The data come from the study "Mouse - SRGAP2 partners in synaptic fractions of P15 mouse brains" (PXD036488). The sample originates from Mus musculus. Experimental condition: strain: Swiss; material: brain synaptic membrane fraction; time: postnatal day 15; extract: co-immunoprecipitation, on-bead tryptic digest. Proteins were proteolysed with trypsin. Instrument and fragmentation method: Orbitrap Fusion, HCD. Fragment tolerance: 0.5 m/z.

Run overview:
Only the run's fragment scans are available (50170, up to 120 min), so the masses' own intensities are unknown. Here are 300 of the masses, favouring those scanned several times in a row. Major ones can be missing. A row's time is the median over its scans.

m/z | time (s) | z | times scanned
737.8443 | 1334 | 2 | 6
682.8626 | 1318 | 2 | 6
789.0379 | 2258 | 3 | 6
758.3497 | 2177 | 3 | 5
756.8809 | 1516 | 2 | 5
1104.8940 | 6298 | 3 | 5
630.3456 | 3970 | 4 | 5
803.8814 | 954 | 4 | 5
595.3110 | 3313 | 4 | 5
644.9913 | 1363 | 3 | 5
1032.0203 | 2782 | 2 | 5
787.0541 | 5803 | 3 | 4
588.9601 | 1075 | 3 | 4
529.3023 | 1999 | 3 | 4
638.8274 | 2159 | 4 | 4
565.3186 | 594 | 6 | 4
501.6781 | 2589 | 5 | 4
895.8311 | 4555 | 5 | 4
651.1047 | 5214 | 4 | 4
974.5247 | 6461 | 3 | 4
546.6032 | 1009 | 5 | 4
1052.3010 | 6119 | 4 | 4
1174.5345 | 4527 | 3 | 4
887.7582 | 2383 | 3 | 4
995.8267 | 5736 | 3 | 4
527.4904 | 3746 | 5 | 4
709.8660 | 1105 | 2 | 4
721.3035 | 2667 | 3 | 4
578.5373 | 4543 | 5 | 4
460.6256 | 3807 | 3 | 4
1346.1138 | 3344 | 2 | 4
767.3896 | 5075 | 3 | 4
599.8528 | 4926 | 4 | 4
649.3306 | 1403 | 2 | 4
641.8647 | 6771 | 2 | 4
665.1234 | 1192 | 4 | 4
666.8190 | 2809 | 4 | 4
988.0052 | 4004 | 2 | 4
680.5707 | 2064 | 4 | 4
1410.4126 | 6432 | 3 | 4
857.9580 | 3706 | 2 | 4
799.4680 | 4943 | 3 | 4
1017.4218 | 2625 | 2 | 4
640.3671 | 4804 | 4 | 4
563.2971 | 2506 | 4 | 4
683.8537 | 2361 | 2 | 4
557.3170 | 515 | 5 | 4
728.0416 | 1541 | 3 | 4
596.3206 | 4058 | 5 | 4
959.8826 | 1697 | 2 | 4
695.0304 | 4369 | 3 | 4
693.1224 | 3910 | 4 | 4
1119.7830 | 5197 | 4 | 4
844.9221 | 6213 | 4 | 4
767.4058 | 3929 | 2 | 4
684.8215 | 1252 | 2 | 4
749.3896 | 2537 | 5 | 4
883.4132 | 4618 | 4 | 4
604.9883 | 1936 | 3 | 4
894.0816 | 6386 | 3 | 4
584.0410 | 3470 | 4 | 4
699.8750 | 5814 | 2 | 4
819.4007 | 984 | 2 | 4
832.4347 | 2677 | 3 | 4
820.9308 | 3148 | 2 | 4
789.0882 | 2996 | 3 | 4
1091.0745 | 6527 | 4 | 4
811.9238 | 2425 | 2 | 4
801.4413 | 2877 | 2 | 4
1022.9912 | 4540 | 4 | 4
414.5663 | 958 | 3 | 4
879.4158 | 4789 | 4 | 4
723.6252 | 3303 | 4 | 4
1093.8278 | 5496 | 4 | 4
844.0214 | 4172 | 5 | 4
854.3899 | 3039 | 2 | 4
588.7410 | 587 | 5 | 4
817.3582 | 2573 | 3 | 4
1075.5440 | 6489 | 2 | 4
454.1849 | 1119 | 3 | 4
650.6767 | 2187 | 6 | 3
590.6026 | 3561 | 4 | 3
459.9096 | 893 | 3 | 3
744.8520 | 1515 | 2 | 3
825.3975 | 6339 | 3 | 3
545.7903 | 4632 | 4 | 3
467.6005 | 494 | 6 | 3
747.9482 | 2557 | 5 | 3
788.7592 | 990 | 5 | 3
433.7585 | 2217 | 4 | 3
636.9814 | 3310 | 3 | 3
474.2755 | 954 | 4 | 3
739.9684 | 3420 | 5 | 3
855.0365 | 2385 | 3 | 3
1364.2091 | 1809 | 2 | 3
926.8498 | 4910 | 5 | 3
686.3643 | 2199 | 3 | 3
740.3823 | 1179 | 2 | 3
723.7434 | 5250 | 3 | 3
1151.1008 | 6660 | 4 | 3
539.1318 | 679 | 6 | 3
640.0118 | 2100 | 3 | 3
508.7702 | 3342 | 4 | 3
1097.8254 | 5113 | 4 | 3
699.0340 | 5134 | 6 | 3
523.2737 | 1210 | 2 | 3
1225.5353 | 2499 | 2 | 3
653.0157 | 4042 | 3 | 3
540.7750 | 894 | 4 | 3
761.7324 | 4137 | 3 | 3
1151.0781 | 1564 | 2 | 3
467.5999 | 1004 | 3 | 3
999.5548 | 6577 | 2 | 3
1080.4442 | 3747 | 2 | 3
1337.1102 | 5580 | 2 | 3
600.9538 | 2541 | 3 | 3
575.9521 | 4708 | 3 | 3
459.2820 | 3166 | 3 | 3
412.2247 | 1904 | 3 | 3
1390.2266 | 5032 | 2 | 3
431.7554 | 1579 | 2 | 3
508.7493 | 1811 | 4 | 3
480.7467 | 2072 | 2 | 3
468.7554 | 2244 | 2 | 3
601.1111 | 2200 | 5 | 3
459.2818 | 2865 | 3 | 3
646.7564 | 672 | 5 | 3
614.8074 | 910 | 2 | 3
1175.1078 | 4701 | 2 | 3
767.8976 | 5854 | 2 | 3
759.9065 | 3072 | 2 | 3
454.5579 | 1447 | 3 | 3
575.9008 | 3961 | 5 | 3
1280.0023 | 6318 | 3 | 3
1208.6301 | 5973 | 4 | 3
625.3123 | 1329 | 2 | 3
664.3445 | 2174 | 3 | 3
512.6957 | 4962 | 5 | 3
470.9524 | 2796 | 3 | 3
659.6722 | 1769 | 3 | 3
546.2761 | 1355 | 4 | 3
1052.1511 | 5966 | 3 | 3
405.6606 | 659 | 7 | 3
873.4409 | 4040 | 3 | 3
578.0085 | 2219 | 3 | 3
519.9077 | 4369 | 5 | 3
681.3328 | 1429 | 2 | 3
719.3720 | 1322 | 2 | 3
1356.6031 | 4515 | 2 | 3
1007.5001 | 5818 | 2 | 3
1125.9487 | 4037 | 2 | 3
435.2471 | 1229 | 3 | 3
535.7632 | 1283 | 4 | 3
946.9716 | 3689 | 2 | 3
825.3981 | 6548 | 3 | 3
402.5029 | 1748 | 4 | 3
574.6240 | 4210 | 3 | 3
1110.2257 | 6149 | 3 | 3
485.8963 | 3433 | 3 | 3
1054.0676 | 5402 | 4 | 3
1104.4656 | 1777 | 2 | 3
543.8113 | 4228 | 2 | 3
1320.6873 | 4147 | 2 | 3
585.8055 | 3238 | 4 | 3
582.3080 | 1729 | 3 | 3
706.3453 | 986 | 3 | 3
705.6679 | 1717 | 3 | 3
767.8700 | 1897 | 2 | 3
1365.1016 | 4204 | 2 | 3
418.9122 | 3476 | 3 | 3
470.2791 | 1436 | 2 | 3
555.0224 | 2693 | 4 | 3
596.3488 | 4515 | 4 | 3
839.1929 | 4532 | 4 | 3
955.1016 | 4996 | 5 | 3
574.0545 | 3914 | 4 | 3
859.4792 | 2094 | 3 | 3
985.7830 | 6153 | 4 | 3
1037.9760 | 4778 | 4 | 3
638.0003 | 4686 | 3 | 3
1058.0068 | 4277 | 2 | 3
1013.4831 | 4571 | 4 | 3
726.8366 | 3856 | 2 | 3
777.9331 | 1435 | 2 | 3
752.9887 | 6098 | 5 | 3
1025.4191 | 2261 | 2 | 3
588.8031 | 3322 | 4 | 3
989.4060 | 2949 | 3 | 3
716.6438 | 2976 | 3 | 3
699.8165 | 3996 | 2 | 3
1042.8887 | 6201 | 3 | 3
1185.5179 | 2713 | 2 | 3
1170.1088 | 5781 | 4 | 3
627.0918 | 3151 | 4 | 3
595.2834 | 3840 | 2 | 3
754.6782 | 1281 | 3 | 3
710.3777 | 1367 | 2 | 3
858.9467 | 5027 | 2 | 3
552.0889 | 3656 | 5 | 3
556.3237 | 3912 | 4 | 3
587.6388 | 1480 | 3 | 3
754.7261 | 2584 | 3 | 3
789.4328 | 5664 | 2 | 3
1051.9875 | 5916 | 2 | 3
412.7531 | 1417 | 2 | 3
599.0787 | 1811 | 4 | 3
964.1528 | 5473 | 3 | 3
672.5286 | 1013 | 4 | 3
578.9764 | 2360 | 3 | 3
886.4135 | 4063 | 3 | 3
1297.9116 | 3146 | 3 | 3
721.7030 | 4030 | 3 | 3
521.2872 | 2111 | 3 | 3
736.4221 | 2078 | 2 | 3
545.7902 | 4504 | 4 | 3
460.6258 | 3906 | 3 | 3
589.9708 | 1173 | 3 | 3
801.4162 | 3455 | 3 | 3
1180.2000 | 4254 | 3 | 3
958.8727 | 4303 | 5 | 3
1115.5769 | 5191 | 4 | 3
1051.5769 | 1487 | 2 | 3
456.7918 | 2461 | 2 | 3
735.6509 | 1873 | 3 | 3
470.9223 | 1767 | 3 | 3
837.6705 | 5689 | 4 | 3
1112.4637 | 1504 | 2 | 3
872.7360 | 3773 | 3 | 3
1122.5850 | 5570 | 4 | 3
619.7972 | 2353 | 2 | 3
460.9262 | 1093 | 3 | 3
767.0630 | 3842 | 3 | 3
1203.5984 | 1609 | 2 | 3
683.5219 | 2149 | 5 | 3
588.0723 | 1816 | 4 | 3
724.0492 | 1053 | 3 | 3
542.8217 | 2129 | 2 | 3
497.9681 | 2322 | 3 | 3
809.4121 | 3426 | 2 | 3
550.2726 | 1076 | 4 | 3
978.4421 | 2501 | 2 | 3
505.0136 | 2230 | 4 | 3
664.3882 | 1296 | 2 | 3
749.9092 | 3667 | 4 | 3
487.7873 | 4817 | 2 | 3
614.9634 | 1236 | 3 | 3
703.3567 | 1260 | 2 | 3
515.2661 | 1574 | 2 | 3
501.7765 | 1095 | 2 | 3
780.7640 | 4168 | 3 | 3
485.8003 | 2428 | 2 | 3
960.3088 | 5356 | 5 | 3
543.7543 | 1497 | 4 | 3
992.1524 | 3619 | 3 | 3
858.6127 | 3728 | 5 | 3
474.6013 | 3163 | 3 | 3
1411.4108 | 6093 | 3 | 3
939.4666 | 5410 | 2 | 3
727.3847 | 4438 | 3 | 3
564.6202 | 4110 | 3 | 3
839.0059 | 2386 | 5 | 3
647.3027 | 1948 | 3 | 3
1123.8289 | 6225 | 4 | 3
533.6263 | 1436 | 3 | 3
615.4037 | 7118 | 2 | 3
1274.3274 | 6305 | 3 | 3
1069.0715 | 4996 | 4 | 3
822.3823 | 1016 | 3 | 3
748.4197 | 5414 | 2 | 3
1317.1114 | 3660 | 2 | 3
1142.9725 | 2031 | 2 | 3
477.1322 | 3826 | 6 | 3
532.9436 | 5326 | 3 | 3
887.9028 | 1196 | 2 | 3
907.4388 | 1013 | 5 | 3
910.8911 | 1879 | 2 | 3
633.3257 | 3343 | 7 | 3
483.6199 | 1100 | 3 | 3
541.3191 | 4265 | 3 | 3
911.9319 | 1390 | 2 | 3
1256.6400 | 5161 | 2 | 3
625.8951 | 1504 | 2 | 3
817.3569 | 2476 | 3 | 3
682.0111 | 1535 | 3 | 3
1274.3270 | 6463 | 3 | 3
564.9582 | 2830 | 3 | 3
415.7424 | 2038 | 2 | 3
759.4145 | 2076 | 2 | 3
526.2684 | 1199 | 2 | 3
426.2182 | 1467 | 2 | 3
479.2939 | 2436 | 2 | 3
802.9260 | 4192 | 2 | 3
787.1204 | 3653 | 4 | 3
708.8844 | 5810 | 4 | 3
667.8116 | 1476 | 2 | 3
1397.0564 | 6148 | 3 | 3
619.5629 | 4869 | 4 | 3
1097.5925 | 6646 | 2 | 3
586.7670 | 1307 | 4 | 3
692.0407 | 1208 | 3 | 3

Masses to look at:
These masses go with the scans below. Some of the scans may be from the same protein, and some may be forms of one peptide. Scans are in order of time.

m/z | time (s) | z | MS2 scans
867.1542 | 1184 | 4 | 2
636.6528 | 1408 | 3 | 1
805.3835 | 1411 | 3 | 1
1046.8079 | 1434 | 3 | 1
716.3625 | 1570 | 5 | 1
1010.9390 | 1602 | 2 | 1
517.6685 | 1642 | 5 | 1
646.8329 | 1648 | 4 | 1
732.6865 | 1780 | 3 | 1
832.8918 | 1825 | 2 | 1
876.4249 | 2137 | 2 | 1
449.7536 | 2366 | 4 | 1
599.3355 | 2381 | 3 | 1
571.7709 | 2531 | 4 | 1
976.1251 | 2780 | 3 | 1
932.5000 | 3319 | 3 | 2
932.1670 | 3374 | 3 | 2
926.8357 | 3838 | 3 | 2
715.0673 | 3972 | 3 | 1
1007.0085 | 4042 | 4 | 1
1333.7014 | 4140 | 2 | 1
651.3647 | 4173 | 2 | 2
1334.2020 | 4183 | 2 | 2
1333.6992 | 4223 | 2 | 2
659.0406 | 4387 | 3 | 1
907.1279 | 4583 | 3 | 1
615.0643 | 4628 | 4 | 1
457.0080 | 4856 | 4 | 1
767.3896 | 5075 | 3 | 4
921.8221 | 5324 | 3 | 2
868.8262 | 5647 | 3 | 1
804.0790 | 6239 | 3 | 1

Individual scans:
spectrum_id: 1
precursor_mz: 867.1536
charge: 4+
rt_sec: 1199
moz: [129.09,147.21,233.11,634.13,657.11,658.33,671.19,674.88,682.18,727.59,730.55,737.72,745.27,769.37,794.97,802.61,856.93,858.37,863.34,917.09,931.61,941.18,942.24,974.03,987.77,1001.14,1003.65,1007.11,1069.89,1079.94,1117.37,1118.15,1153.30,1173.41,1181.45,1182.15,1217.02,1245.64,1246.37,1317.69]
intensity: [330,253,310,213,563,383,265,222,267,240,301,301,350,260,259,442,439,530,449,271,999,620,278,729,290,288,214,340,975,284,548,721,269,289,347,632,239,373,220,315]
Likeliest peptide: QTGSDNAGTGSGAGAGSDITEGKGDAVETGSEVRAAGK
Probability: 0.90
Lower-ranked matches: -
Source protein: A-kinase anchoring protein 17A (Akap17a, A0AAA9WW07)
Assignments: [(931.61, "y19^2 or y31^3"), (1117.37, "y23^2"), (802.61, "b19^2"), (1245.64, "y27^2"), (1181.45, "b27^2 or y25^2"), (129.09, "y1-18"), (1317.69, "y29^2"), (730.55, "y7"), (987.77, "y20^2 or y33-17^3"), (1173.41, "y25-17^2 or b27-17^2"), (1079.94, "y36^3 or y22-18^2"), (1153.30, "y24^2"), (769.37, "y24^3"), (147.21, "y1"), (1217.02, "y26^2"), (1246.37, "b28^2")]

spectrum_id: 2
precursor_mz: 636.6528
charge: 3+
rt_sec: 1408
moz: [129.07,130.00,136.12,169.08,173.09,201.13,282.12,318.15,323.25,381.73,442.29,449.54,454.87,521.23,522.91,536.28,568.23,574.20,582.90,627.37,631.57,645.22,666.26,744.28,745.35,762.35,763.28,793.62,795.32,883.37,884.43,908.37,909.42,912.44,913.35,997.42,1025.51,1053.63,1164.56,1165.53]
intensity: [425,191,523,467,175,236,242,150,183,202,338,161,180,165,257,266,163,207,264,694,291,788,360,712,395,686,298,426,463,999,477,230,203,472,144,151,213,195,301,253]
Likeliest peptide: RSSDQAVPAIPTSNSYSK
Probability: 0.90
Lower-ranked matches: -
Source protein: Serine/threonine-protein kinase MARK2 (Mark2, Q05512)
Assignments: [(883.37, "y8"), (645.22, "b6"), (744.28, "b7"), (136.12, "imm(Y)"), (884.43, "y8 isotope"), (912.44, "b9"), (129.07, "a1 or y1-18"), (745.35, "b7 isotope"), (442.29, "y8^2"), (1164.56, "y11"), (582.90, "y11^2"), (1165.53, "y11 isotope"), (1025.51, "b10"), (574.20, "b5"), (323.25, "b6^2"), (913.35, "b9 isotope")]

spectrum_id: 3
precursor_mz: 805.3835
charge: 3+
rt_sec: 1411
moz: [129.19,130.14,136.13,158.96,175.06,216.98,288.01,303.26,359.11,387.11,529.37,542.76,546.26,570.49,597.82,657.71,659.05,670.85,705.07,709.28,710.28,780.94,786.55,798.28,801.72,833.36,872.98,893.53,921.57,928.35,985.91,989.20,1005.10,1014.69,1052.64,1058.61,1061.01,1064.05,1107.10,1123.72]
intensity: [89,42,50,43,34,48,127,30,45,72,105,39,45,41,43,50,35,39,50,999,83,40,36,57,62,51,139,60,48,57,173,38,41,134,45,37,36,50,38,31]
Likeliest peptide: SEAVGPEPGSSGEETSDAVVPEKR
Probability: 0.90
Lower-ranked matches: -
Source protein: Protein FAM13C (Fam13c, Q9DBR2)
Assignments: [(709.28, "y13^2"), (985.91, "y19^2"), (872.98, "y17^2"), (1014.69, "y20^2"), (288.01, "b3"), (529.37, "y4"), (387.11, "b4"), (798.28, "y7"), (928.35, "y18-18^2"), (1064.05, "y21^2"), (216.98, "b2"), (359.11, "a4"), (175.06, "y1"), (303.26, "y2")]

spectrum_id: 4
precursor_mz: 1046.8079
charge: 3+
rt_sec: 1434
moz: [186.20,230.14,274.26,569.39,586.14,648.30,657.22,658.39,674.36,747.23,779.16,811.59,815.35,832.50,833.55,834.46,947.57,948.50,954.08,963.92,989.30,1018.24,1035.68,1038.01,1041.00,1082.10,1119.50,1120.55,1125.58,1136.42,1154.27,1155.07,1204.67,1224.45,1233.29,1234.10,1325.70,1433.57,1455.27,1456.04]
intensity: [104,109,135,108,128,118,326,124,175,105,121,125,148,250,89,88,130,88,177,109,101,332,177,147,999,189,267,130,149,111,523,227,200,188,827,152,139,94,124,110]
Relative to scan 1, the neutral mass is about 327.18 Da lighter. Shifted by that mass, divided by the ion's charge: scan 1's y23^2 to 954.08 (y19^2 here), y27^2 to 1082.10 (y23^2 here), y29^2 to 1154.27 (y25^2 here).
Likeliest peptide: QTGSDNAGTGSGAGAGSDITEGKGDAVETGSEVR
Probability: 0.90
Lower-ranked matches: -
Source protein: A-kinase anchoring protein 17A (Akap17a, A0AAA9WW07)
Assignments: [(1041.00, "parent-18^3"), (1233.29, "y27^2"), (1154.27, "y25^2"), (1018.24, "y21^2"), (1119.50, "y11"), (832.50, "b9"), (1204.67, "y26^2"), (1082.10, "y23^2"), (954.08, "y19^2"), (674.36, "b7"), (1125.58, "y24^2"), (815.35, "b9-17"), (274.26, "y2"), (1120.55, "y11 isotope"), (947.57, "y9"), (1455.27, "y32^2"), (648.30, "y6"), (230.14, "b2"), (1433.57, "b32^2 or y14"), (833.55, "b9 isotope")]

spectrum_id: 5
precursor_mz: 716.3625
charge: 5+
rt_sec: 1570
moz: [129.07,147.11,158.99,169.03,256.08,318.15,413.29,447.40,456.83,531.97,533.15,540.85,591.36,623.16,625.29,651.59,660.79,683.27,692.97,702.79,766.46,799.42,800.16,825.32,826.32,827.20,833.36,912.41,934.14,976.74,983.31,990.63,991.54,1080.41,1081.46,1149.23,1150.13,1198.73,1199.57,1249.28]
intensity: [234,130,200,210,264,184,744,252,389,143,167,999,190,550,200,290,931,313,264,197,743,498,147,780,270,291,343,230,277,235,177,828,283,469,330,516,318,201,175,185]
Likeliest peptide: STFHAGQLRQVRDQQNLPYGVTPASPSGHSQGR selected as M+1
Probability: 0.90
Lower-ranked matches: -
Source protein: Serine/threonine-protein kinase MARK2 (Mark2, Q05512)
Assignments: [(540.85, "y11^2"), (660.79, "b17^3"), (990.63, "b17^2"), (825.32, "y8"), (413.29, "y8^2"), (766.46, "b20^3"), (623.16, "b16^3"), (1149.23, "b20^2"), (799.42, "y16^2"), (1080.41, "y11"), (456.83, "y9^2"), (833.36, "b22^3"), (1081.46, "y11 isotope"), (651.59, "y19^3"), (934.14, "b16^2"), (826.32, "y8 isotope"), (447.40, "y4"), (976.74, "y19^2"), (912.41, "y9"), (1198.73, "b21^2"), (591.36, "y12^2"), (1249.28, "b22^2"), (318.15, "b3-18"), (983.31, "y10")]

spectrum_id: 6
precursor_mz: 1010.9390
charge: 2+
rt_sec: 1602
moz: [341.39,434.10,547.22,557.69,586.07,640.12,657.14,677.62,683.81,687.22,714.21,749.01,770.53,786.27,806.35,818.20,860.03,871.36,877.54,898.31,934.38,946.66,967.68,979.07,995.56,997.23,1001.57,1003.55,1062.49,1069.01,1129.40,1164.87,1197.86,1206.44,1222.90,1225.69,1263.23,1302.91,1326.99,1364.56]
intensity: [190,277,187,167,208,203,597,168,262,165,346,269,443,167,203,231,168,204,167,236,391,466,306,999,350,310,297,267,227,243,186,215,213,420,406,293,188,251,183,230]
Likeliest peptide: [-17.0265]-QTGSDNAGTGSGAGAGSDITEGK
Probability: 0.99
Lower-ranked matches: -
Source protein: A-kinase anchoring protein 17A (Akap17a, A0AAA9WW07)
Assignments: [(657.14, "b7"), (1206.44, "y14"), (934.38, "y10"), (714.21, "b8"), (434.10, "y4"), (1364.56, "y16"), (1062.49, "y12"), (586.07, "b6"), (640.12, "b7-17"), (806.35, "y8"), (547.22, "y5"), (877.54, "y9")]

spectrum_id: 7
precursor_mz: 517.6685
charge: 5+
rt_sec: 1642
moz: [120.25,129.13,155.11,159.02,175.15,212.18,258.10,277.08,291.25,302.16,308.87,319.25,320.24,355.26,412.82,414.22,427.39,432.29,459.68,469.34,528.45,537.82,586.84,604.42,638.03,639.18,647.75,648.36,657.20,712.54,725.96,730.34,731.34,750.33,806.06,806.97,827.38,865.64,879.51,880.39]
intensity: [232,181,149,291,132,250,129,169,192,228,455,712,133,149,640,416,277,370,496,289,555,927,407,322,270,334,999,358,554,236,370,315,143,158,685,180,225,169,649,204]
Likeliest peptide: ARTDHGADIVSRPPHFPGGPSLGSR
Probability: 0.99
Lower-ranked matches: -
Source protein: Microtubule-associated protein (Map4, A0A0G2JG35)
Assignments: [(537.82, "b15^3"), (319.25, "y3"), (806.06, "b15^2"), (879.51, "b16^2"), (412.82, "b8^2"), (657.20, "b19^3"), (459.68, "b13^3"), (308.87, "y6^2"), (414.22, "y9^2 or y4-18"), (586.84, "b16^3"), (432.29, "y4"), (730.34, "y8"), (469.34, "b9^2"), (427.39, "b12^3 or b4-17"), (638.03, "b18^3 or b6"), (120.25, "imm(F)"), (302.16, "y3-17"), (827.38, "y9"), (291.25, "b5^2"), (355.26, "b7^2"), (175.15, "y1")]

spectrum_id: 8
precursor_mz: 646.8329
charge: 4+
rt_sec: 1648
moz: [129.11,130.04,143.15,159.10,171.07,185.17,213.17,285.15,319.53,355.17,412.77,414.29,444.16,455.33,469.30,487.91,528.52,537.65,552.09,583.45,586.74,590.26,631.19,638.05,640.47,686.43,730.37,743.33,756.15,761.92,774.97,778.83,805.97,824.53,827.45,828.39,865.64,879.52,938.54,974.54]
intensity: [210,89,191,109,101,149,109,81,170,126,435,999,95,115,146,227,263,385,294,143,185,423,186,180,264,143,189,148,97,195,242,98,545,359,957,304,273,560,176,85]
The same neutral mass as scan 7, at another charge and at about the same time. Shared peaks include that scan's b7^2, b8^2, b9^2, b15^2, b15^3, b16^2, y8 and y9.
Likeliest peptide: ARTDHGADIVSRPPHFPGGPSLGSR
Probability: 0.90
Lower-ranked matches: -
Source protein: Microtubule-associated protein (Map4, A0A0G2JG35)
Assignments: [(414.29, "y9^2 or y4-18"), (827.45, "y9"), (879.52, "b16^2"), (805.97, "b15^2"), (412.77, "b8^2"), (537.65, "b15^3"), (824.53, "y16^2 or b8"), (828.39, "y9 isotope"), (640.47, "b12^2"), (774.97, "y15^2"), (487.91, "y10^2 or y14^3"), (730.37, "y8"), (938.54, "y18^2"), (469.30, "b9^2"), (355.17, "b7^2"), (444.16, "b4"), (974.54, "y10")]

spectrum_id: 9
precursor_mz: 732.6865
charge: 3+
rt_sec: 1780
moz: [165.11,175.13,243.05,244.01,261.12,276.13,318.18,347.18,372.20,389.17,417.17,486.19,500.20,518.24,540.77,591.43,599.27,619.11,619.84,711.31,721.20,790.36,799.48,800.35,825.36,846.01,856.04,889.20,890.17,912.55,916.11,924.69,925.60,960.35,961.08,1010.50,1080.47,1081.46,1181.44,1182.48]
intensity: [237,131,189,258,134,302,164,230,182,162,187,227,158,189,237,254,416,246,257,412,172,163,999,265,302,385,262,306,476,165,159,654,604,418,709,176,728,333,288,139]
Likeliest peptide: DQQNLPYGVTPASPSGHSQGR
Probability: 0.99
Lower-ranked matches: -
Source protein: Serine/threonine-protein kinase MARK2 (Mark2, Q05512)
Assignments: [(799.48, "y16^2"), (1080.47, "y11"), (599.27, "b5"), (711.31, "y7-17"), (1081.46, "y11 isotope"), (825.36, "y8"), (1181.44, "y12"), (856.04, "y17^2"), (244.01, "b2"), (591.43, "y12^2"), (540.77, "y11^2"), (486.19, "b4"), (372.20, "b3"), (790.36, "y16-18^2"), (1182.48, "y12 isotope"), (175.13, "y1")]

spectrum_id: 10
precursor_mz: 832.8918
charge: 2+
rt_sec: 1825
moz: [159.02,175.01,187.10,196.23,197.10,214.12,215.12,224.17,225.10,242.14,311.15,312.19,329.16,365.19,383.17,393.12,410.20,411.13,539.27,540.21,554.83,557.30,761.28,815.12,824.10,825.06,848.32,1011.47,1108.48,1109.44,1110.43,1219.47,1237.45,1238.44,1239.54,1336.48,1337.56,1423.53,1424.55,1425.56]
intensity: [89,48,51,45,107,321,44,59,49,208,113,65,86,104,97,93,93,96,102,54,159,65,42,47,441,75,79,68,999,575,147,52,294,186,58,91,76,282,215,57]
Likeliest peptide: QLSVEPYSQEEAER
Probability: 0.99
Lower-ranked matches: -
Source protein: Zinc finger protein 593 (Znf593, Q9DB42)
Assignments: [(1108.48, "y9"), (1109.44, "y9 isotope"), (824.10, "parent-18^2"), (214.12, "a2"), (1237.45, "y10"), (1423.53, "y12"), (1424.55, "y12 isotope"), (242.14, "b2"), (1238.44, "y10 isotope"), (554.83, "y9^2"), (311.15, "b3-18"), (539.27, "b5-18"), (411.13, "b4-17"), (410.20, "b4-18"), (1336.48, "y11"), (329.16, "b3"), (848.32, "y7"), (1337.56, "y11 isotope"), (1011.47, "y8"), (557.30, "b5"), (224.17, "b2-18"), (1219.47, "y10-18"), (175.01, "y1"), (761.28, "y6")]

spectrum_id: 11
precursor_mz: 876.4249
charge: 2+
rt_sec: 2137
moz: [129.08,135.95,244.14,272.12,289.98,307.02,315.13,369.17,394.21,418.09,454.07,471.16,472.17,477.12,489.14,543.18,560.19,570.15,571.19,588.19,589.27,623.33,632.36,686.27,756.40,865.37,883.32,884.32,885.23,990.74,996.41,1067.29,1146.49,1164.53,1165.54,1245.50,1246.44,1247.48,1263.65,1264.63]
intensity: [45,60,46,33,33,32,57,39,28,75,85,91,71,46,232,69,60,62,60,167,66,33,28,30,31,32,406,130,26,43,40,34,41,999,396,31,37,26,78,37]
Compared with scan 2, this peptide measures about 156.10 Da lighter. Recurring here: that scan's y8 and y11. Moved by the same mass: scan 2's b5 to 418.09 (b4 here), b6 to 489.14 (b5 here), b7 to 588.19 (b6 here), b9 to 756.40 (b8 here).
Likeliest peptide: SSDQAVPAIPTSNSYSK
Probability: 0.90
Lower-ranked matches: -
Source protein: Serine/threonine-protein kinase MARK2 (Mark2, Q05512)
Assignments: [(1164.53, "y11"), (883.32, "y8"), (1165.54, "y11 isotope"), (489.14, "b5"), (588.19, "b6"), (884.32, "y8 isotope"), (471.16, "b5-18"), (1263.65, "y12"), (418.09, "b4"), (589.27, "b6 isotope"), (570.15, "b6-18"), (560.19, "a6"), (135.95, "imm(Y)"), (129.08, "y1-18"), (1146.49, "y11-18"), (996.41, "y9"), (1264.63, "y12 isotope"), (272.12, "b3-18"), (623.33, "y12-18^2"), (289.98, "b3"), (865.37, "y8-18"), (1245.50, "y12-18"), (756.40, "b8"), (632.36, "y12^2")]

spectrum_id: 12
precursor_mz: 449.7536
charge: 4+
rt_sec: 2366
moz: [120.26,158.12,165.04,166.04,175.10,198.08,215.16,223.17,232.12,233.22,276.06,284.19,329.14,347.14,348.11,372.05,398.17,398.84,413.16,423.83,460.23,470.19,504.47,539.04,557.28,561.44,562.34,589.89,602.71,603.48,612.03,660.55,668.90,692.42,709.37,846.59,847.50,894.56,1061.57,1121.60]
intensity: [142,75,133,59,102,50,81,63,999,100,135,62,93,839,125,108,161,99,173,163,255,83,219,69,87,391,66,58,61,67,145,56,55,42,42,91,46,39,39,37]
Likeliest peptide: FQHILRVLNTNIDGR
Probability: 0.99
Lower-ranked matches: -
Source protein: Small ribosomal subunit protein uS13 (Rps18, P62270)
Assignments: [(232.12, "y2"), (347.14, "y3"), (561.44, "b9^2"), (460.23, "y4"), (504.47, "b8^2"), (413.16, "b3"), (398.17, "b6^2"), (612.03, "b10^2"), (276.06, "b2"), (175.10, "y1"), (329.14, "y3-18"), (557.28, "y5-17"), (215.16, "y2-17"), (158.12, "y1-17"), (668.90, "b11^2"), (692.42, "y12^2"), (894.56, "b7"), (1121.60, "b9")]

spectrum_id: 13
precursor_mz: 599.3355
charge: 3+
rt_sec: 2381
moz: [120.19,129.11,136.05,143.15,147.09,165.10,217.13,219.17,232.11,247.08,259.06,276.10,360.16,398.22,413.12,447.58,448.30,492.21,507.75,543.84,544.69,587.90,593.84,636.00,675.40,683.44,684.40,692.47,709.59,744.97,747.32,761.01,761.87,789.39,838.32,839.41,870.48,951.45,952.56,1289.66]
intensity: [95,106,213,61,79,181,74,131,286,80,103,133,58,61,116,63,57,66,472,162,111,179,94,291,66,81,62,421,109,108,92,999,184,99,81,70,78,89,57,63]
The same neutral mass as scan 12, at another charge and at about the same time. The peaks in common include scan 12's b2, b3, b6^2, y2 and y12^2.
Likeliest peptide: FQHILRVLNTNIDGR
Probability: 0.99
Lower-ranked matches: -
Source protein: Small ribosomal subunit protein uS13 (Rps18, P62270)
Assignments: [(761.01, "y13^2"), (507.75, "y13^3"), (692.47, "y12^2"), (636.00, "y11^2"), (232.11, "y2"), (276.10, "b2"), (413.12, "b3"), (259.06, "b2-17"), (789.39, "y7"), (120.19, "imm(F)"), (683.44, "y12-18^2"), (492.21, "y9-18^2"), (675.40, "y6"), (447.58, "b7^2"), (398.22, "b6^2")]

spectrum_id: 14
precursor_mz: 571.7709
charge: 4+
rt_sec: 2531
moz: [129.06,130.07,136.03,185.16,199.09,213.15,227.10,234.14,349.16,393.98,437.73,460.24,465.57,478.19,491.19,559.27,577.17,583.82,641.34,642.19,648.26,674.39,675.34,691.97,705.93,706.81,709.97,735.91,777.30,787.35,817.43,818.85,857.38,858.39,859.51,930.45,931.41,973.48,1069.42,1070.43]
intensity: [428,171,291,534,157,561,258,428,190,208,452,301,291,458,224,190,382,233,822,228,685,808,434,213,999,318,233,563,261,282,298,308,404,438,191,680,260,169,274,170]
Likeliest peptide: KLLDRFDYDDEPEAVEDSK
Probability: 0.99
Lower-ranked matches: -
Source protein: SR-related and CTD-associated factor 4 (Scaf4, Q7TSH6)
Assignments: [(705.93, "b11^2"), (641.34, "b10^2"), (648.26, "y6"), (478.19, "y4"), (437.73, "y8^2"), (234.14, "y2"), (129.06, "y1-18"), (857.38, "y8-17"), (577.17, "y5"), (818.85, "b13^2"), (136.03, "imm(Y)"), (1069.42, "b18^2 or y18-18^2"), (777.30, "y7"), (583.82, "b9^2"), (349.16, "y3"), (559.27, "y5-18")]

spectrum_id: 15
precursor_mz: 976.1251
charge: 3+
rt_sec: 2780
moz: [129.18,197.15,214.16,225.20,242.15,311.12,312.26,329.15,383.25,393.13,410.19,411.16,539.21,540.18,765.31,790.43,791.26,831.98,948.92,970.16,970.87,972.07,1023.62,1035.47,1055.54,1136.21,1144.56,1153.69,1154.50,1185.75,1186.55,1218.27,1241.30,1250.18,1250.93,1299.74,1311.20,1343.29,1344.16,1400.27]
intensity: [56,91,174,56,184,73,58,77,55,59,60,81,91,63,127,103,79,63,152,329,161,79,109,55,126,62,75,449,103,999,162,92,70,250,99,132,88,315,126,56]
Against scan 10, this peptide measures about 1261.58 Da heavier. Recurring here: that scan's b2 and b3. Moved by the same mass, divided by the ion's charge: that scan's y9^2 to 1185.75 (y21^2 here).
Likeliest peptide: QLSVEPYSQEEAERAAGM[+15.9949]GSYVQPQR
Probability: 0.60
Lower-ranked matches: something unlisted (0.40)
Source protein: Zinc finger protein 593 (Znf593, Q9DB42), if the peptide is right
Assignments: [(1185.75, "y21^2"), (970.16, "parent-18^3"), (1343.29, "y24^2"), (1250.18, "y22^2"), (242.15, "b2"), (214.16, "a2"), (1299.74, "y23^2"), (1055.54, "y19^2"), (790.43, "y6"), (539.21, "b5-18"), (411.16, "b4-17"), (329.15, "b3"), (1144.56, "b10-17"), (311.12, "b3-18"), (1241.30, "y22-18^2"), (410.19, "b4-18"), (225.20, "b2-17"), (383.25, "y3-17")]

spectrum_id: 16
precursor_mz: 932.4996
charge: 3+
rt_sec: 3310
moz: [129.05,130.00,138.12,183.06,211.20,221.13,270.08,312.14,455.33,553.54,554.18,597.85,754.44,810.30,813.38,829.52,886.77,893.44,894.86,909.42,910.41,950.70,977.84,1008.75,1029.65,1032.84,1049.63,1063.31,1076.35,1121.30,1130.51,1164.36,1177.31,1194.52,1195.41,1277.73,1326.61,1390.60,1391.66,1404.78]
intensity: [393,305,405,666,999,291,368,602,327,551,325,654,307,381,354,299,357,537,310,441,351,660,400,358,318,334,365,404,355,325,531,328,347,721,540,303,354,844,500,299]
Likeliest peptide: KAVQGGAAAPVVGAVQPVPGMPPM[+15.9949]PQAPR selected as M+1
Probability: 0.85
Lower-ranked matches: something unlisted (0.15)
Source protein: U1 small nuclear ribonucleoprotein A (Snrpa, Q62189)
Assignments: [(1390.60, "y13"), (1194.52, "y11"), (950.70, "b11"), (597.85, "y11^2"), (1195.41, "y11 isotope"), (1391.66, "y13 isotope"), (909.42, "y8"), (1049.63, "b12"), (455.33, "y8^2"), (754.44, "b9"), (1404.78, "b16")]

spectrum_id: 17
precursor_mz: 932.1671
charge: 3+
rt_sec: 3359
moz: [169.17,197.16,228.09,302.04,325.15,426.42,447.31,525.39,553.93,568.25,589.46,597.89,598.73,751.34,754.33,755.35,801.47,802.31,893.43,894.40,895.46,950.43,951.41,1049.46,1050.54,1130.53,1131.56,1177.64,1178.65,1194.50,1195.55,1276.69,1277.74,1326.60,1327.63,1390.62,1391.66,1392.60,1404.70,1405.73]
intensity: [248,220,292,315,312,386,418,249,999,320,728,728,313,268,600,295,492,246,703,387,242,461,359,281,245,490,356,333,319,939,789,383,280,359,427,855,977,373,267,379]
Likeliest peptide: KAVQGGAAAPVVGAVQPVPGM[+15.9949]PPMPQAPR
Probability: 0.90
Lower-ranked matches: -
Source protein: U1 small nuclear ribonucleoprotein A (Snrpa, Q62189)
Assignments: [(553.93, "b13^2"), (1194.50, "y11"), (1390.62, "y13"), (1195.55, "y11 isotope"), (589.46, "b14^2"), (597.89, "y11^2"), (893.43, "y8"), (754.33, "b9"), (950.43, "b11"), (447.31, "y8^2"), (894.40, "y8 isotope"), (426.42, "b10^2"), (1276.69, "b15"), (1177.64, "b14"), (568.25, "y5"), (325.15, "y3-18"), (755.35, "b9 isotope"), (1049.46, "b12"), (1277.74, "b15 isotope"), (751.34, "b17^2"), (1404.70, "b16"), (525.39, "b12^2")]

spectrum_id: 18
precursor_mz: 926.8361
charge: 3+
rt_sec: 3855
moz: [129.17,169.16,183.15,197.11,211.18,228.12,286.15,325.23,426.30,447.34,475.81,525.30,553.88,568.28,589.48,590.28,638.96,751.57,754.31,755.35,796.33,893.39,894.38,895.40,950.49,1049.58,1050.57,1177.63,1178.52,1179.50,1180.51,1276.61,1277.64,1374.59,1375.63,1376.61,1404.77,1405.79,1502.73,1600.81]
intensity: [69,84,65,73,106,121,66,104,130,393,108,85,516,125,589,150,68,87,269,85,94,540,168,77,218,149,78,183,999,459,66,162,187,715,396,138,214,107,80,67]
Compared with scan 17, this peptide measures about 15.99 Da lighter. The peaks in common include that scan's b14, b14^2, b15, b16, b17^2, y5, y8 and y8^2. Shifted by that mass: scan 17's y11 to 1178.52, y13 to 1374.59.
Likeliest peptide: KAVQGGAAAPVVGAVQPVPGMPPMPQAPR
Probability: 0.90
Lower-ranked matches: -
Source protein: U1 small nuclear ribonucleoprotein A (Snrpa, Q62189)
Assignments: [(1178.52, "y11"), (1374.59, "y13"), (589.48, "b14^2"), (893.39, "y8"), (553.88, "b13^2"), (1179.50, "y11 isotope"), (1375.63, "y13 isotope"), (447.34, "y8^2"), (754.31, "b9"), (950.49, "b11"), (1404.77, "b16"), (1277.64, "y12"), (1177.63, "b14"), (894.38, "y8 isotope"), (1276.61, "b15"), (1049.58, "b12"), (426.30, "b10^2"), (568.28, "y5"), (475.81, "b11^2"), (1405.79, "b16 isotope"), (325.23, "y3-18"), (796.33, "y7"), (751.57, "b17^2"), (755.35, "b9 isotope"), (525.30, "b12^2"), (1502.73, "y14"), (1050.57, "b12 isotope"), (638.96, "b15^2"), (1600.81, "b18"), (183.15, "b2-17")]

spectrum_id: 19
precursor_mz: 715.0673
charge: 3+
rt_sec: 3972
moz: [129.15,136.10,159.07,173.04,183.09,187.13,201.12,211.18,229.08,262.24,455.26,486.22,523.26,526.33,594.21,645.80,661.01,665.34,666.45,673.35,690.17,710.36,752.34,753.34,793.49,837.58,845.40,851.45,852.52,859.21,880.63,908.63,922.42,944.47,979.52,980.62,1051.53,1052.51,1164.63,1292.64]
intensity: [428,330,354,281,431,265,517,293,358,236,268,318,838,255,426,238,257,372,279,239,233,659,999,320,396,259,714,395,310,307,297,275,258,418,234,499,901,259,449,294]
Likeliest peptide: VELRVLPDELQVSAAPPGPR
Probability: 0.99
Lower-ranked matches: -
Source protein: Immunoglobulin superfamily member 8 (Igsf8, Q8R366)
Assignments: [(752.34, "y8"), (1051.53, "b9"), (523.26, "y5"), (710.36, "b6"), (201.12, "a2"), (1164.63, "b10"), (594.21, "y6"), (851.45, "y9"), (665.34, "y7"), (229.08, "b2"), (753.34, "y8 isotope"), (859.21, "b16^2"), (1292.64, "b11"), (211.18, "b2-18"), (1052.51, "b9 isotope"), (922.42, "b8"), (526.33, "b9^2"), (262.24, "y5^2"), (979.52, "y10")]

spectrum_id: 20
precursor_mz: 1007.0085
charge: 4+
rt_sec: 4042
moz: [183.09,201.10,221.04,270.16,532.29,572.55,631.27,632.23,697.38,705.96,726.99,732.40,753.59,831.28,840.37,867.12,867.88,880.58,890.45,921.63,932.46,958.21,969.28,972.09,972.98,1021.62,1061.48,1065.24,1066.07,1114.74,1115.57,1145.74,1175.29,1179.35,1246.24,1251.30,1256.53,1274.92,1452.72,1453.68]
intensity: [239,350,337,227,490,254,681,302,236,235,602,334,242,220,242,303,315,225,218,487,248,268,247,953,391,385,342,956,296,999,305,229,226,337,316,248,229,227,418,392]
Likeliest peptide: TFPSVRQSSGLYSLSSVVSVTSSSQPVTCNVAHPATNTK selected as M+1
Probability: 0.85
Lower-ranked matches: something unlisted (0.15)
Assignments: [(1114.74, "y22^2"), (1065.24, "y21^2"), (972.09, "y19^2"), (631.27, "y6"), (726.99, "y14^2"), (532.29, "b5"), (921.63, "y18^2"), (1452.72, "y14"), (1453.68, "y14 isotope"), (1021.62, "y20^2"), (1179.35, "b23^2"), (221.04, "a2"), (632.23, "y6 isotope"), (1251.30, "y25^2"), (753.59, "b14-18^2"), (705.96, "b13^2"), (1256.53, "y12")]

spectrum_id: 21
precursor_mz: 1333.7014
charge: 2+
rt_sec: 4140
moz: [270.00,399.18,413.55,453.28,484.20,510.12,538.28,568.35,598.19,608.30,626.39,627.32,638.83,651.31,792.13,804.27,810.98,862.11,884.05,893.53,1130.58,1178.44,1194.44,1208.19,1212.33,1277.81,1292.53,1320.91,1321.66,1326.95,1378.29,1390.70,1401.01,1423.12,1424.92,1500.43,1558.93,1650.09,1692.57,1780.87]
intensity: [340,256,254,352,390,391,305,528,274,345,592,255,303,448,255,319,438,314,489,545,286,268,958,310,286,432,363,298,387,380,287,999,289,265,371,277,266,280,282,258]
Compared with scan 17, the neutral mass is about 128.09 Da lighter. Shared peaks include that scan's y5, y8, y11 and y13. Moved by the same mass: that scan's b9 to 626.39 (b8 here).
Likeliest peptide: AVQGGAAAPVVGAVQPVPGM[+15.9949]PPMPQAPR
Probability: 0.90
Lower-ranked matches: -
Source protein: U1 small nuclear ribonucleoprotein A (Snrpa, Q62189)
Assignments: [(1390.70, "y13"), (1194.44, "y11"), (626.39, "b8"), (893.53, "y8"), (568.35, "y5"), (484.20, "b6"), (453.28, "y4-18"), (608.30, "b8-18"), (538.28, "b7-17"), (1130.58, "b14-18"), (627.32, "b8 isotope")]

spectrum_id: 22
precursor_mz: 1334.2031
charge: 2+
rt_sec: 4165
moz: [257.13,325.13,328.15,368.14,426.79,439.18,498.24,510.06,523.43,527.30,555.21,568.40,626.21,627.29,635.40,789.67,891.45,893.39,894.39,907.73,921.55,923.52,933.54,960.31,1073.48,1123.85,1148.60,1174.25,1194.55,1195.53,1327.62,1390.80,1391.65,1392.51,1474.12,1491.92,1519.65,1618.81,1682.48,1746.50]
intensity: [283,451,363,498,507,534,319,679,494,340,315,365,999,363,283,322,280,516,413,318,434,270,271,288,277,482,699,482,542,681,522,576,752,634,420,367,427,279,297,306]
Likeliest peptide: AVQGGAAAPVVGAVQPVPGM[+15.9949]PPMPQAPR selected as M+1
Probability: 0.70
Lower-ranked matches: AVQGGAAAPVVGAVQ[+0.9840]PVPGM[+15.9949]PPMPQAPR (0.15); something unlisted (0.15)
Source protein: U1 small nuclear ribonucleoprotein A (Snrpa, Q62189)
Assignments (first sequence): [(626.21, "b8"), (1148.60, "b14"), (1390.80, "y13"), (1194.55, "y11"), (893.39, "y8"), (325.13, "y3-18"), (921.55, "b11"), (568.40, "y5"), (627.29, "b8 isotope"), (328.15, "a4"), (527.30, "a7"), (555.21, "b7"), (960.31, "b12-18")]

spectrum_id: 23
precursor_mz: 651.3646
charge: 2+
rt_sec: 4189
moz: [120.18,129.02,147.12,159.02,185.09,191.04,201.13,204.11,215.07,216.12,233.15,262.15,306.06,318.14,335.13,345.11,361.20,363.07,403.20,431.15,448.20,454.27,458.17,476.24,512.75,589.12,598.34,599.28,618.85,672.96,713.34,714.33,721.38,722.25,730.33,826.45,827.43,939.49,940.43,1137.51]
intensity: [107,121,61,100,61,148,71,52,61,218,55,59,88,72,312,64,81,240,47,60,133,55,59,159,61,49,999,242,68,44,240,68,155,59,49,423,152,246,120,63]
Likeliest peptide: SANILVGNGLICK
Probability: 0.75
Lower-ranked matches: something unlisted (0.25)
Source protein: Tyrosine-protein kinase Fyn (Fyn, P39688), if the peptide is right
Assignments: [(598.34, "b6"), (826.45, "b9"), (939.49, "b10"), (599.28, "b6 isotope"), (363.07, "y3"), (476.24, "y4"), (827.43, "b9 isotope"), (129.02, "y1-18"), (940.43, "b10 isotope"), (159.02, "b2"), (345.11, "y3-18"), (1137.51, "b12-18"), (147.12, "y1"), (458.17, "y4-18"), (233.15, "y2-17")]

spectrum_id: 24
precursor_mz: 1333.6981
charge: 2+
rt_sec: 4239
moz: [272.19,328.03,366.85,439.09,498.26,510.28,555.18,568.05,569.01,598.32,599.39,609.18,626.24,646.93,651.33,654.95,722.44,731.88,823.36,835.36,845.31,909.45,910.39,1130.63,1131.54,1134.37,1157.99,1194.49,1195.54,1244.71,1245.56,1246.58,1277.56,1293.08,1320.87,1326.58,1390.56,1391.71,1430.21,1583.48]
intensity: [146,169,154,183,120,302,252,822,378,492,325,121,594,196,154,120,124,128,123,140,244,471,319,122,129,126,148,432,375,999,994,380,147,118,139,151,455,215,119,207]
The same precursor as scan 21, but 2 min later. A modification may sit on another residue here, which would move the fragments between the two sites. The peaks in common include scan 21's b8, y5, y11 and y13.
Likeliest peptide: AVQGGAAAPVVGAVQPVPGMPPM[+15.9949]PQAPR
Probability: 0.90
Lower-ranked matches: -
Source protein: U1 small nuclear ribonucleoprotein A (Snrpa, Q62189)
Assignments: [(568.05, "y5"), (626.24, "b8"), (598.32, "a8"), (909.45, "y8"), (1390.56, "y13"), (1194.49, "y11"), (569.01, "y5 isotope"), (1195.54, "y11 isotope"), (910.39, "y8 isotope"), (555.18, "b7"), (845.31, "y16^2"), (1391.71, "y13 isotope"), (328.03, "a4"), (272.19, "y2"), (1131.54, "b14-17"), (1130.63, "b14-18"), (609.18, "b8-17")]

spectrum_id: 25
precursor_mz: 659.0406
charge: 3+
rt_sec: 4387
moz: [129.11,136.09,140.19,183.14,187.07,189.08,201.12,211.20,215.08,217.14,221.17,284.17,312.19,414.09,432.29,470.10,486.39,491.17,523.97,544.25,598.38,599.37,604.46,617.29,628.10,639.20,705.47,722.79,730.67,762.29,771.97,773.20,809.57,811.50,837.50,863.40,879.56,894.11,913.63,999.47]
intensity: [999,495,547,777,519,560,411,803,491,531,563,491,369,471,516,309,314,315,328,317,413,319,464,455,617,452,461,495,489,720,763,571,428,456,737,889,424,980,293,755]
Likeliest peptide: STLADRLLELTGTIDKTK
Probability: 0.90
Lower-ranked matches: -
Source protein: Translation factor Guf1, mitochondrial (Guf1, Q8C3X4)
Assignments: [(129.11, "y1-18"), (894.11, "y16^2"), (863.40, "y8"), (999.47, "b9"), (837.50, "y15^2"), (762.29, "y7"), (189.08, "b2"), (604.46, "y5"), (705.47, "y6"), (491.17, "y4")]

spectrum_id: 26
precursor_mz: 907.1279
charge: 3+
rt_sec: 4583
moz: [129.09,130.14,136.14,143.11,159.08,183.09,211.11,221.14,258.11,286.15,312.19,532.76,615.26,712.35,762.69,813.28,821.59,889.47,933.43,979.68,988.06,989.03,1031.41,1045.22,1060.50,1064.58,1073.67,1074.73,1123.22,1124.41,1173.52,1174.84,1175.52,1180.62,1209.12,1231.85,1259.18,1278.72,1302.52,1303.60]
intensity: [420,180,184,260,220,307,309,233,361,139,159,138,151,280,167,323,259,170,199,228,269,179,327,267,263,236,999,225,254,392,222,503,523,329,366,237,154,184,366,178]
Likeliest peptide: AGELTEDEVERVITIMQNPRQYK
Probability: 0.90
Lower-ranked matches: -
Source protein: Small ribosomal subunit protein uS13 (Rps18, P62270)
Assignments: [(1073.67, "b10"), (1175.52, "y19^2"), (129.09, "b2"), (1124.41, "y18^2"), (258.11, "b3"), (712.35, "b13-18^2"), (1060.50, "y17^2"), (821.59, "y20^3"), (1231.85, "y20^2"), (1064.58, "y8"), (1074.73, "b10 isotope"), (933.43, "y7"), (136.14, "imm(Y)"), (1278.72, "y10"), (615.26, "b11^2"), (532.76, "y8^2")]

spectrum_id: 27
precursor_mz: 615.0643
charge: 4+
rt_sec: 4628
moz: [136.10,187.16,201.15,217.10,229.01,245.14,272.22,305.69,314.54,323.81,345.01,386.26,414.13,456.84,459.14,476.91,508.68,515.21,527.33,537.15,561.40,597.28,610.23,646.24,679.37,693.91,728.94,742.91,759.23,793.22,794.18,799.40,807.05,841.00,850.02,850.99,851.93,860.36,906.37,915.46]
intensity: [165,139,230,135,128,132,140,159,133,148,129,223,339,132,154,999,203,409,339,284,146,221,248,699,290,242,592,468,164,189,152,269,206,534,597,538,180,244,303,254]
Likeliest peptide: RAGELTEDEVERVITIMQ[+0.9840]NPR
Probability: 0.80
Lower-ranked matches: RAGELTEDEVERVITIMQN[+0.9840]PR (0.20)
Source protein: Small ribosomal subunit protein uS13 (Rps18, P62270)
Assignments (first sequence): [(646.24, "y5"), (850.02, "b15^2"), (728.94, "y12^2"), (841.00, "b15-18^2"), (742.91, "b13^2"), (515.21, "y4"), (414.13, "b4"), (527.33, "b5"), (906.37, "b16^2"), (679.37, "y11^2"), (799.40, "b14^2"), (915.46, "y15^2"), (860.36, "y7"), (386.26, "y3"), (759.23, "y6"), (323.81, "y5^2"), (272.22, "y2")]

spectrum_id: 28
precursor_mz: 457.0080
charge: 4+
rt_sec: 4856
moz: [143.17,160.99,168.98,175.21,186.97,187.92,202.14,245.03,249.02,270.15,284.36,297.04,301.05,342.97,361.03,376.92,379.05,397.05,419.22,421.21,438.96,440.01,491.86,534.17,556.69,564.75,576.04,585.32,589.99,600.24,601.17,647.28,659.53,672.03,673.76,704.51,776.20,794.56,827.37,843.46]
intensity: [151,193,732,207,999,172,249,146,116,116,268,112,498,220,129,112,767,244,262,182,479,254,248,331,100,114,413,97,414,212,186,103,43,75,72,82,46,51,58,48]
Likeliest peptide: AARADDLLRPVLDMLR
Probability: 0.99
Lower-ranked matches: -
Source protein: A-kinase anchoring protein 17A (Akap17a, A0AAA9WW07)
Assignments: [(301.05, "b6^2"), (589.99, "b11^2"), (534.17, "y4"), (419.22, "y3"), (600.24, "b6"), (175.21, "y1"), (143.17, "b2"), (270.15, "y2-18"), (647.28, "y5"), (556.69, "y9^2"), (843.46, "y7")]

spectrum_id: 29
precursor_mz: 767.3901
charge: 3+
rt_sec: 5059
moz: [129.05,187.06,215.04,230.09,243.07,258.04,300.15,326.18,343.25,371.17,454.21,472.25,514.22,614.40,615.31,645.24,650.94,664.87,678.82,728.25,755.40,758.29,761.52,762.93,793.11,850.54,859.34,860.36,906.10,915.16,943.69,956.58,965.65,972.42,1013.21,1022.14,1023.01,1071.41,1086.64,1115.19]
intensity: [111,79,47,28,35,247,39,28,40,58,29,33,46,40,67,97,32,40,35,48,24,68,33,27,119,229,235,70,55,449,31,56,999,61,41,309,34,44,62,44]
Against scan 26, this peptide measures about 419.21 Da lighter. Recurring here: that scan's b2, b3 and b11^2. Shifted by that mass, divided by the ion's charge: scan 26's y7 to 514.22 (y4 here), y8 to 645.24 (y5 here), y10 to 859.34 (y7 here), y17^2 to 850.54 (y14^2 here), y18^2 to 915.16 (y15^2 here).
Likeliest peptide: AGELTEDEVERVITIMQNPR
Probability: 0.99
Lower-ranked matches: -
Source protein: Small ribosomal subunit protein uS13 (Rps18, P62270)
Assignments: [(965.65, "y16^2"), (915.16, "y15^2"), (1022.14, "y17^2"), (258.04, "b3"), (859.34, "y7"), (850.54, "y14^2"), (793.11, "y13^2"), (129.05, "b2"), (645.24, "y5"), (860.36, "y7 isotope"), (758.29, "y6"), (615.31, "b11^2"), (1086.64, "y18^2"), (972.42, "y8"), (371.17, "b4"), (728.25, "y12^2"), (514.22, "y4"), (1071.41, "y9"), (1115.19, "y19^2"), (614.40, "y10^2"), (664.87, "b12^2"), (678.82, "y11^2"), (472.25, "b5"), (454.21, "b5-18"), (230.09, "a3"), (762.93, "b14-18^2")]

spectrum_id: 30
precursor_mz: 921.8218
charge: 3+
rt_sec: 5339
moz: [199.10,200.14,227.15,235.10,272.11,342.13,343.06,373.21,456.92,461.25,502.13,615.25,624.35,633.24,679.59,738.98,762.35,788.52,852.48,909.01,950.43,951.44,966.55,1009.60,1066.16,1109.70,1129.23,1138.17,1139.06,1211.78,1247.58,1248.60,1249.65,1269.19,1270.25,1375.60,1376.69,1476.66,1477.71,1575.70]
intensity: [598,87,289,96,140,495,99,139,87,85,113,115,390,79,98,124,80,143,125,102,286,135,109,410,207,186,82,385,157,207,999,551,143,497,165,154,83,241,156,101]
Likeliest peptide: LLDFGSLSNLQVTQPTVGMNFKTPR
Probability: 0.99
Lower-ranked matches: -
Source protein: Small ribosomal subunit protein eS17 (Rps17, P63276)
Assignments: [(1247.58, "y11"), (199.10, "a2"), (1248.60, "y11 isotope"), (1269.19, "y23^2"), (342.13, "b3"), (1009.60, "y18^2"), (624.35, "y11^2"), (1138.17, "y21^2"), (227.15, "b2"), (950.43, "y8"), (1476.66, "y13"), (1211.78, "y22^2"), (1066.16, "y19^2"), (1109.70, "y20^2"), (1477.71, "y13 isotope"), (1375.60, "y12"), (788.52, "y14^2"), (272.11, "y2"), (373.21, "y3"), (951.44, "y8 isotope"), (852.48, "y15^2"), (738.98, "y13^2"), (615.25, "b6-18"), (909.01, "y16^2"), (1575.70, "y14"), (461.25, "a4"), (1376.69, "y12 isotope"), (1129.23, "y21-18^2"), (762.35, "y6"), (633.24, "b6")]

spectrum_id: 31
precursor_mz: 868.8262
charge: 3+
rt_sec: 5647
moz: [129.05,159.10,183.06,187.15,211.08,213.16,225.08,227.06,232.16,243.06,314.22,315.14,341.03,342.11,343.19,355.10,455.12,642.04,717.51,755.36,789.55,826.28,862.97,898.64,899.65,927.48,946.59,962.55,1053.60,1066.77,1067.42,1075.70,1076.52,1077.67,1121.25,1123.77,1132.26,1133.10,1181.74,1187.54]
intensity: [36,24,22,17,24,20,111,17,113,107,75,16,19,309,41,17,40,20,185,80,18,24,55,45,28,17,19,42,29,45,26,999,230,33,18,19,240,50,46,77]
Likeliest peptide: [+42.0106]-SLVIPEKFQHILRVLNTNIDGR
Probability: 0.90
Lower-ranked matches: -
Source protein: Small ribosomal subunit protein uS13 (Rps18, P62270)
Assignments: [(1075.70, "y18^2"), (342.11, "b3"), (1132.26, "y19^2"), (717.51, "y18^3"), (232.16, "y2"), (225.08, "b2-18"), (243.06, "b2"), (755.36, "y19^3"), (314.22, "a3"), (862.97, "parent-18^3"), (1181.74, "y20^2"), (898.64, "y15^2"), (962.55, "y16^2"), (455.12, "b4"), (1067.42, "b9-17"), (642.04, "y16^3")]

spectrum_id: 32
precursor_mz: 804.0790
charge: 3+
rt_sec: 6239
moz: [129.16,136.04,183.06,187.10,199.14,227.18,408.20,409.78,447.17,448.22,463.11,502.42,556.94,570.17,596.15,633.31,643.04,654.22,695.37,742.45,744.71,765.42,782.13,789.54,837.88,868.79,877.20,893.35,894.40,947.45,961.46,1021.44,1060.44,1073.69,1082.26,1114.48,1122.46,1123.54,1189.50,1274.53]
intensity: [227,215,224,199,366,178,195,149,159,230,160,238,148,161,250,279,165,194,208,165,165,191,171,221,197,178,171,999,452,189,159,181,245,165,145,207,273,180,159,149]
Compared with scan 30, this peptide measures about 353.23 Da lighter. Shared peaks include that scan's b2 and b6. Shifted by that mass, divided by the ion's charge: that scan's y21^2 to 961.46 (y18^2 here).
Likeliest peptide: LLDFGSLSNLQ[+0.9840]VTQPTVGMNFK
Probability: 0.70
Lower-ranked matches: LLDFGSLSN[+0.9840]LQVTQPTVGMNFK (0.15); LLDFGSLSNLQVTQ[+0.9840]PTVGMNFK (0.05)
Source protein: Small ribosomal subunit protein eS17 (Rps17, P63276)
Assignments (first sequence): [(893.35, "y8"), (894.40, "y8 isotope"), (199.14, "a2"), (633.31, "b6"), (1122.46, "y10"), (596.15, "y5"), (1060.44, "b10"), (129.16, "y1-18"), (789.54, "y14^2"), (695.37, "y6 or b13^2"), (408.20, "y3"), (947.45, "b9"), (1021.44, "y9"), (1123.54, "y10 isotope"), (227.18, "b2"), (447.17, "y8^2"), (1189.50, "b11"), (961.46, "y18^2")]

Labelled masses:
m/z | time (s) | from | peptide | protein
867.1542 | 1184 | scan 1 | QTGSDNAGTGSGAGAGSDITEGKGDAVETGSEVRAAGK | Akap17a
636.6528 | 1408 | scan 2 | RSSDQAVPAIPTSNSYSK | Mark2
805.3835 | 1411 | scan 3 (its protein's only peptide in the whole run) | SEAVGPEPGSSGEETSDAVVPEKR | Fam13c (rests on one peptide)
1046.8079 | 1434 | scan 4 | QTGSDNAGTGSGAGAGSDITEGKGDAVETGSEVR | Akap17a
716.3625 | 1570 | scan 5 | STFHAGQLRQVRDQQNLPYGVTPASPSGHSQGR selected as M+1 | Mark2
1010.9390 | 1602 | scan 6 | [-17.0265]-QTGSDNAGTGSGAGAGSDITEGK | Akap17a
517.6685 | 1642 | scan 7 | ARTDHGADIVSRPPHFPGGPSLGSR | Map4
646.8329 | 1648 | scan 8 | ARTDHGADIVSRPPHFPGGPSLGSR | Map4
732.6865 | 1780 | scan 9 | DQQNLPYGVTPASPSGHSQGR | Mark2
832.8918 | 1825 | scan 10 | QLSVEPYSQEEAER | Znf593
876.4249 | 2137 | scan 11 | SSDQAVPAIPTSNSYSK | Mark2
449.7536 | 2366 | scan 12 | FQHILRVLNTNIDGR | Rps18
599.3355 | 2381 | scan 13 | FQHILRVLNTNIDGR | Rps18
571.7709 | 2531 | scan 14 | KLLDRFDYDDEPEAVEDSK | Scaf4
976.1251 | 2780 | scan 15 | QLSVEPYSQEEAERAAGM[+15.9949]GSYVQPQR (uncertain) | Znf593, if the peptide is right
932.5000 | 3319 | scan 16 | KAVQGGAAAPVVGAVQPVPGMPPM[+15.9949]PQAPR selected as M+1 | Snrpa
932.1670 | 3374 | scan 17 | KAVQGGAAAPVVGAVQPVPGM[+15.9949]PPMPQAPR | Snrpa
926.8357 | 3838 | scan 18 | KAVQGGAAAPVVGAVQPVPGMPPMPQAPR | Snrpa
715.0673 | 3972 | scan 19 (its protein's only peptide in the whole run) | VELRVLPDELQVSAAPPGPR | Igsf8 (rests on one peptide)
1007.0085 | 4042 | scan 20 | TFPSVRQSSGLYSLSSVVSVTSSSQPVTCNVAHPATNTK selected as M+1 | -
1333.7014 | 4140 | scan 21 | AVQGGAAAPVVGAVQPVPGM[+15.9949]PPMPQAPR | Snrpa
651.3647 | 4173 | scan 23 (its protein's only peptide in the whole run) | SANILVGNGLICK (uncertain) | Fyn, if the peptide is right (rests on one peptide)
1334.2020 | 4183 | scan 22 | AVQGGAAAPVVGAVQPVPGM[+15.9949]PPMPQAPR selected as M+1 (uncertain) | Snrpa
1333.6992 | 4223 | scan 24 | AVQGGAAAPVVGAVQPVPGMPPM[+15.9949]PQAPR | Snrpa
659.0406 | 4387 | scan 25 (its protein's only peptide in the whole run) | STLADRLLELTGTIDKTK | Guf1 (rests on one peptide)
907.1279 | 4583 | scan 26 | AGELTEDEVERVITIMQNPRQYK | Rps18
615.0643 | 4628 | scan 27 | RAGELTEDEVERVITIMQ[+0.9840]NPR (site uncertain) | Rps18
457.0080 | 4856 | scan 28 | AARADDLLRPVLDMLR | Akap17a
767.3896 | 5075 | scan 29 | AGELTEDEVERVITIMQNPR | Rps18
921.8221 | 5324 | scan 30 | LLDFGSLSNLQVTQPTVGMNFKTPR | Rps17
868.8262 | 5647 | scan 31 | [+42.0106]-SLVIPEKFQHILRVLNTNIDGR | Rps18
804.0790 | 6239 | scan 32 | LLDFGSLSNLQ[+0.9840]VTQPTVGMNFK (site uncertain) | Rps17

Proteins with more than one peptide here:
- Scans 1, 4, 6 and 28: 4 peptides of A-kinase anchoring protein 17A (Akap17a, A0AAA9WW07). These scans cover residues 523-538 and 581-618 of its 717 residues.
- Scans 2, 5, 9 and 11: 4 peptides of Serine/threonine-protein kinase MARK2 (Mark2, Q05512). These scans cover residues 407-424 and 592-624 of its 776 residues.
- Scans 12, 13, 26, 27, 29 and 31: 5 peptides of Small ribosomal subunit protein uS13 (Rps18, P62270). These scans cover residues 2-23 and 55-78 of its 152 residues.
- Scans 16, 17, 18, 21, 22 and 24: 2 peptides of U1 small nuclear ribonucleoprotein A (Snrpa, Q62189). These scans cover residues 129-157 of its 287 residues.
- Scans 30 and 32: 2 peptides of Small ribosomal subunit protein eS17 (Rps17, P63276). These scans cover residues 108-132 of its 135 residues.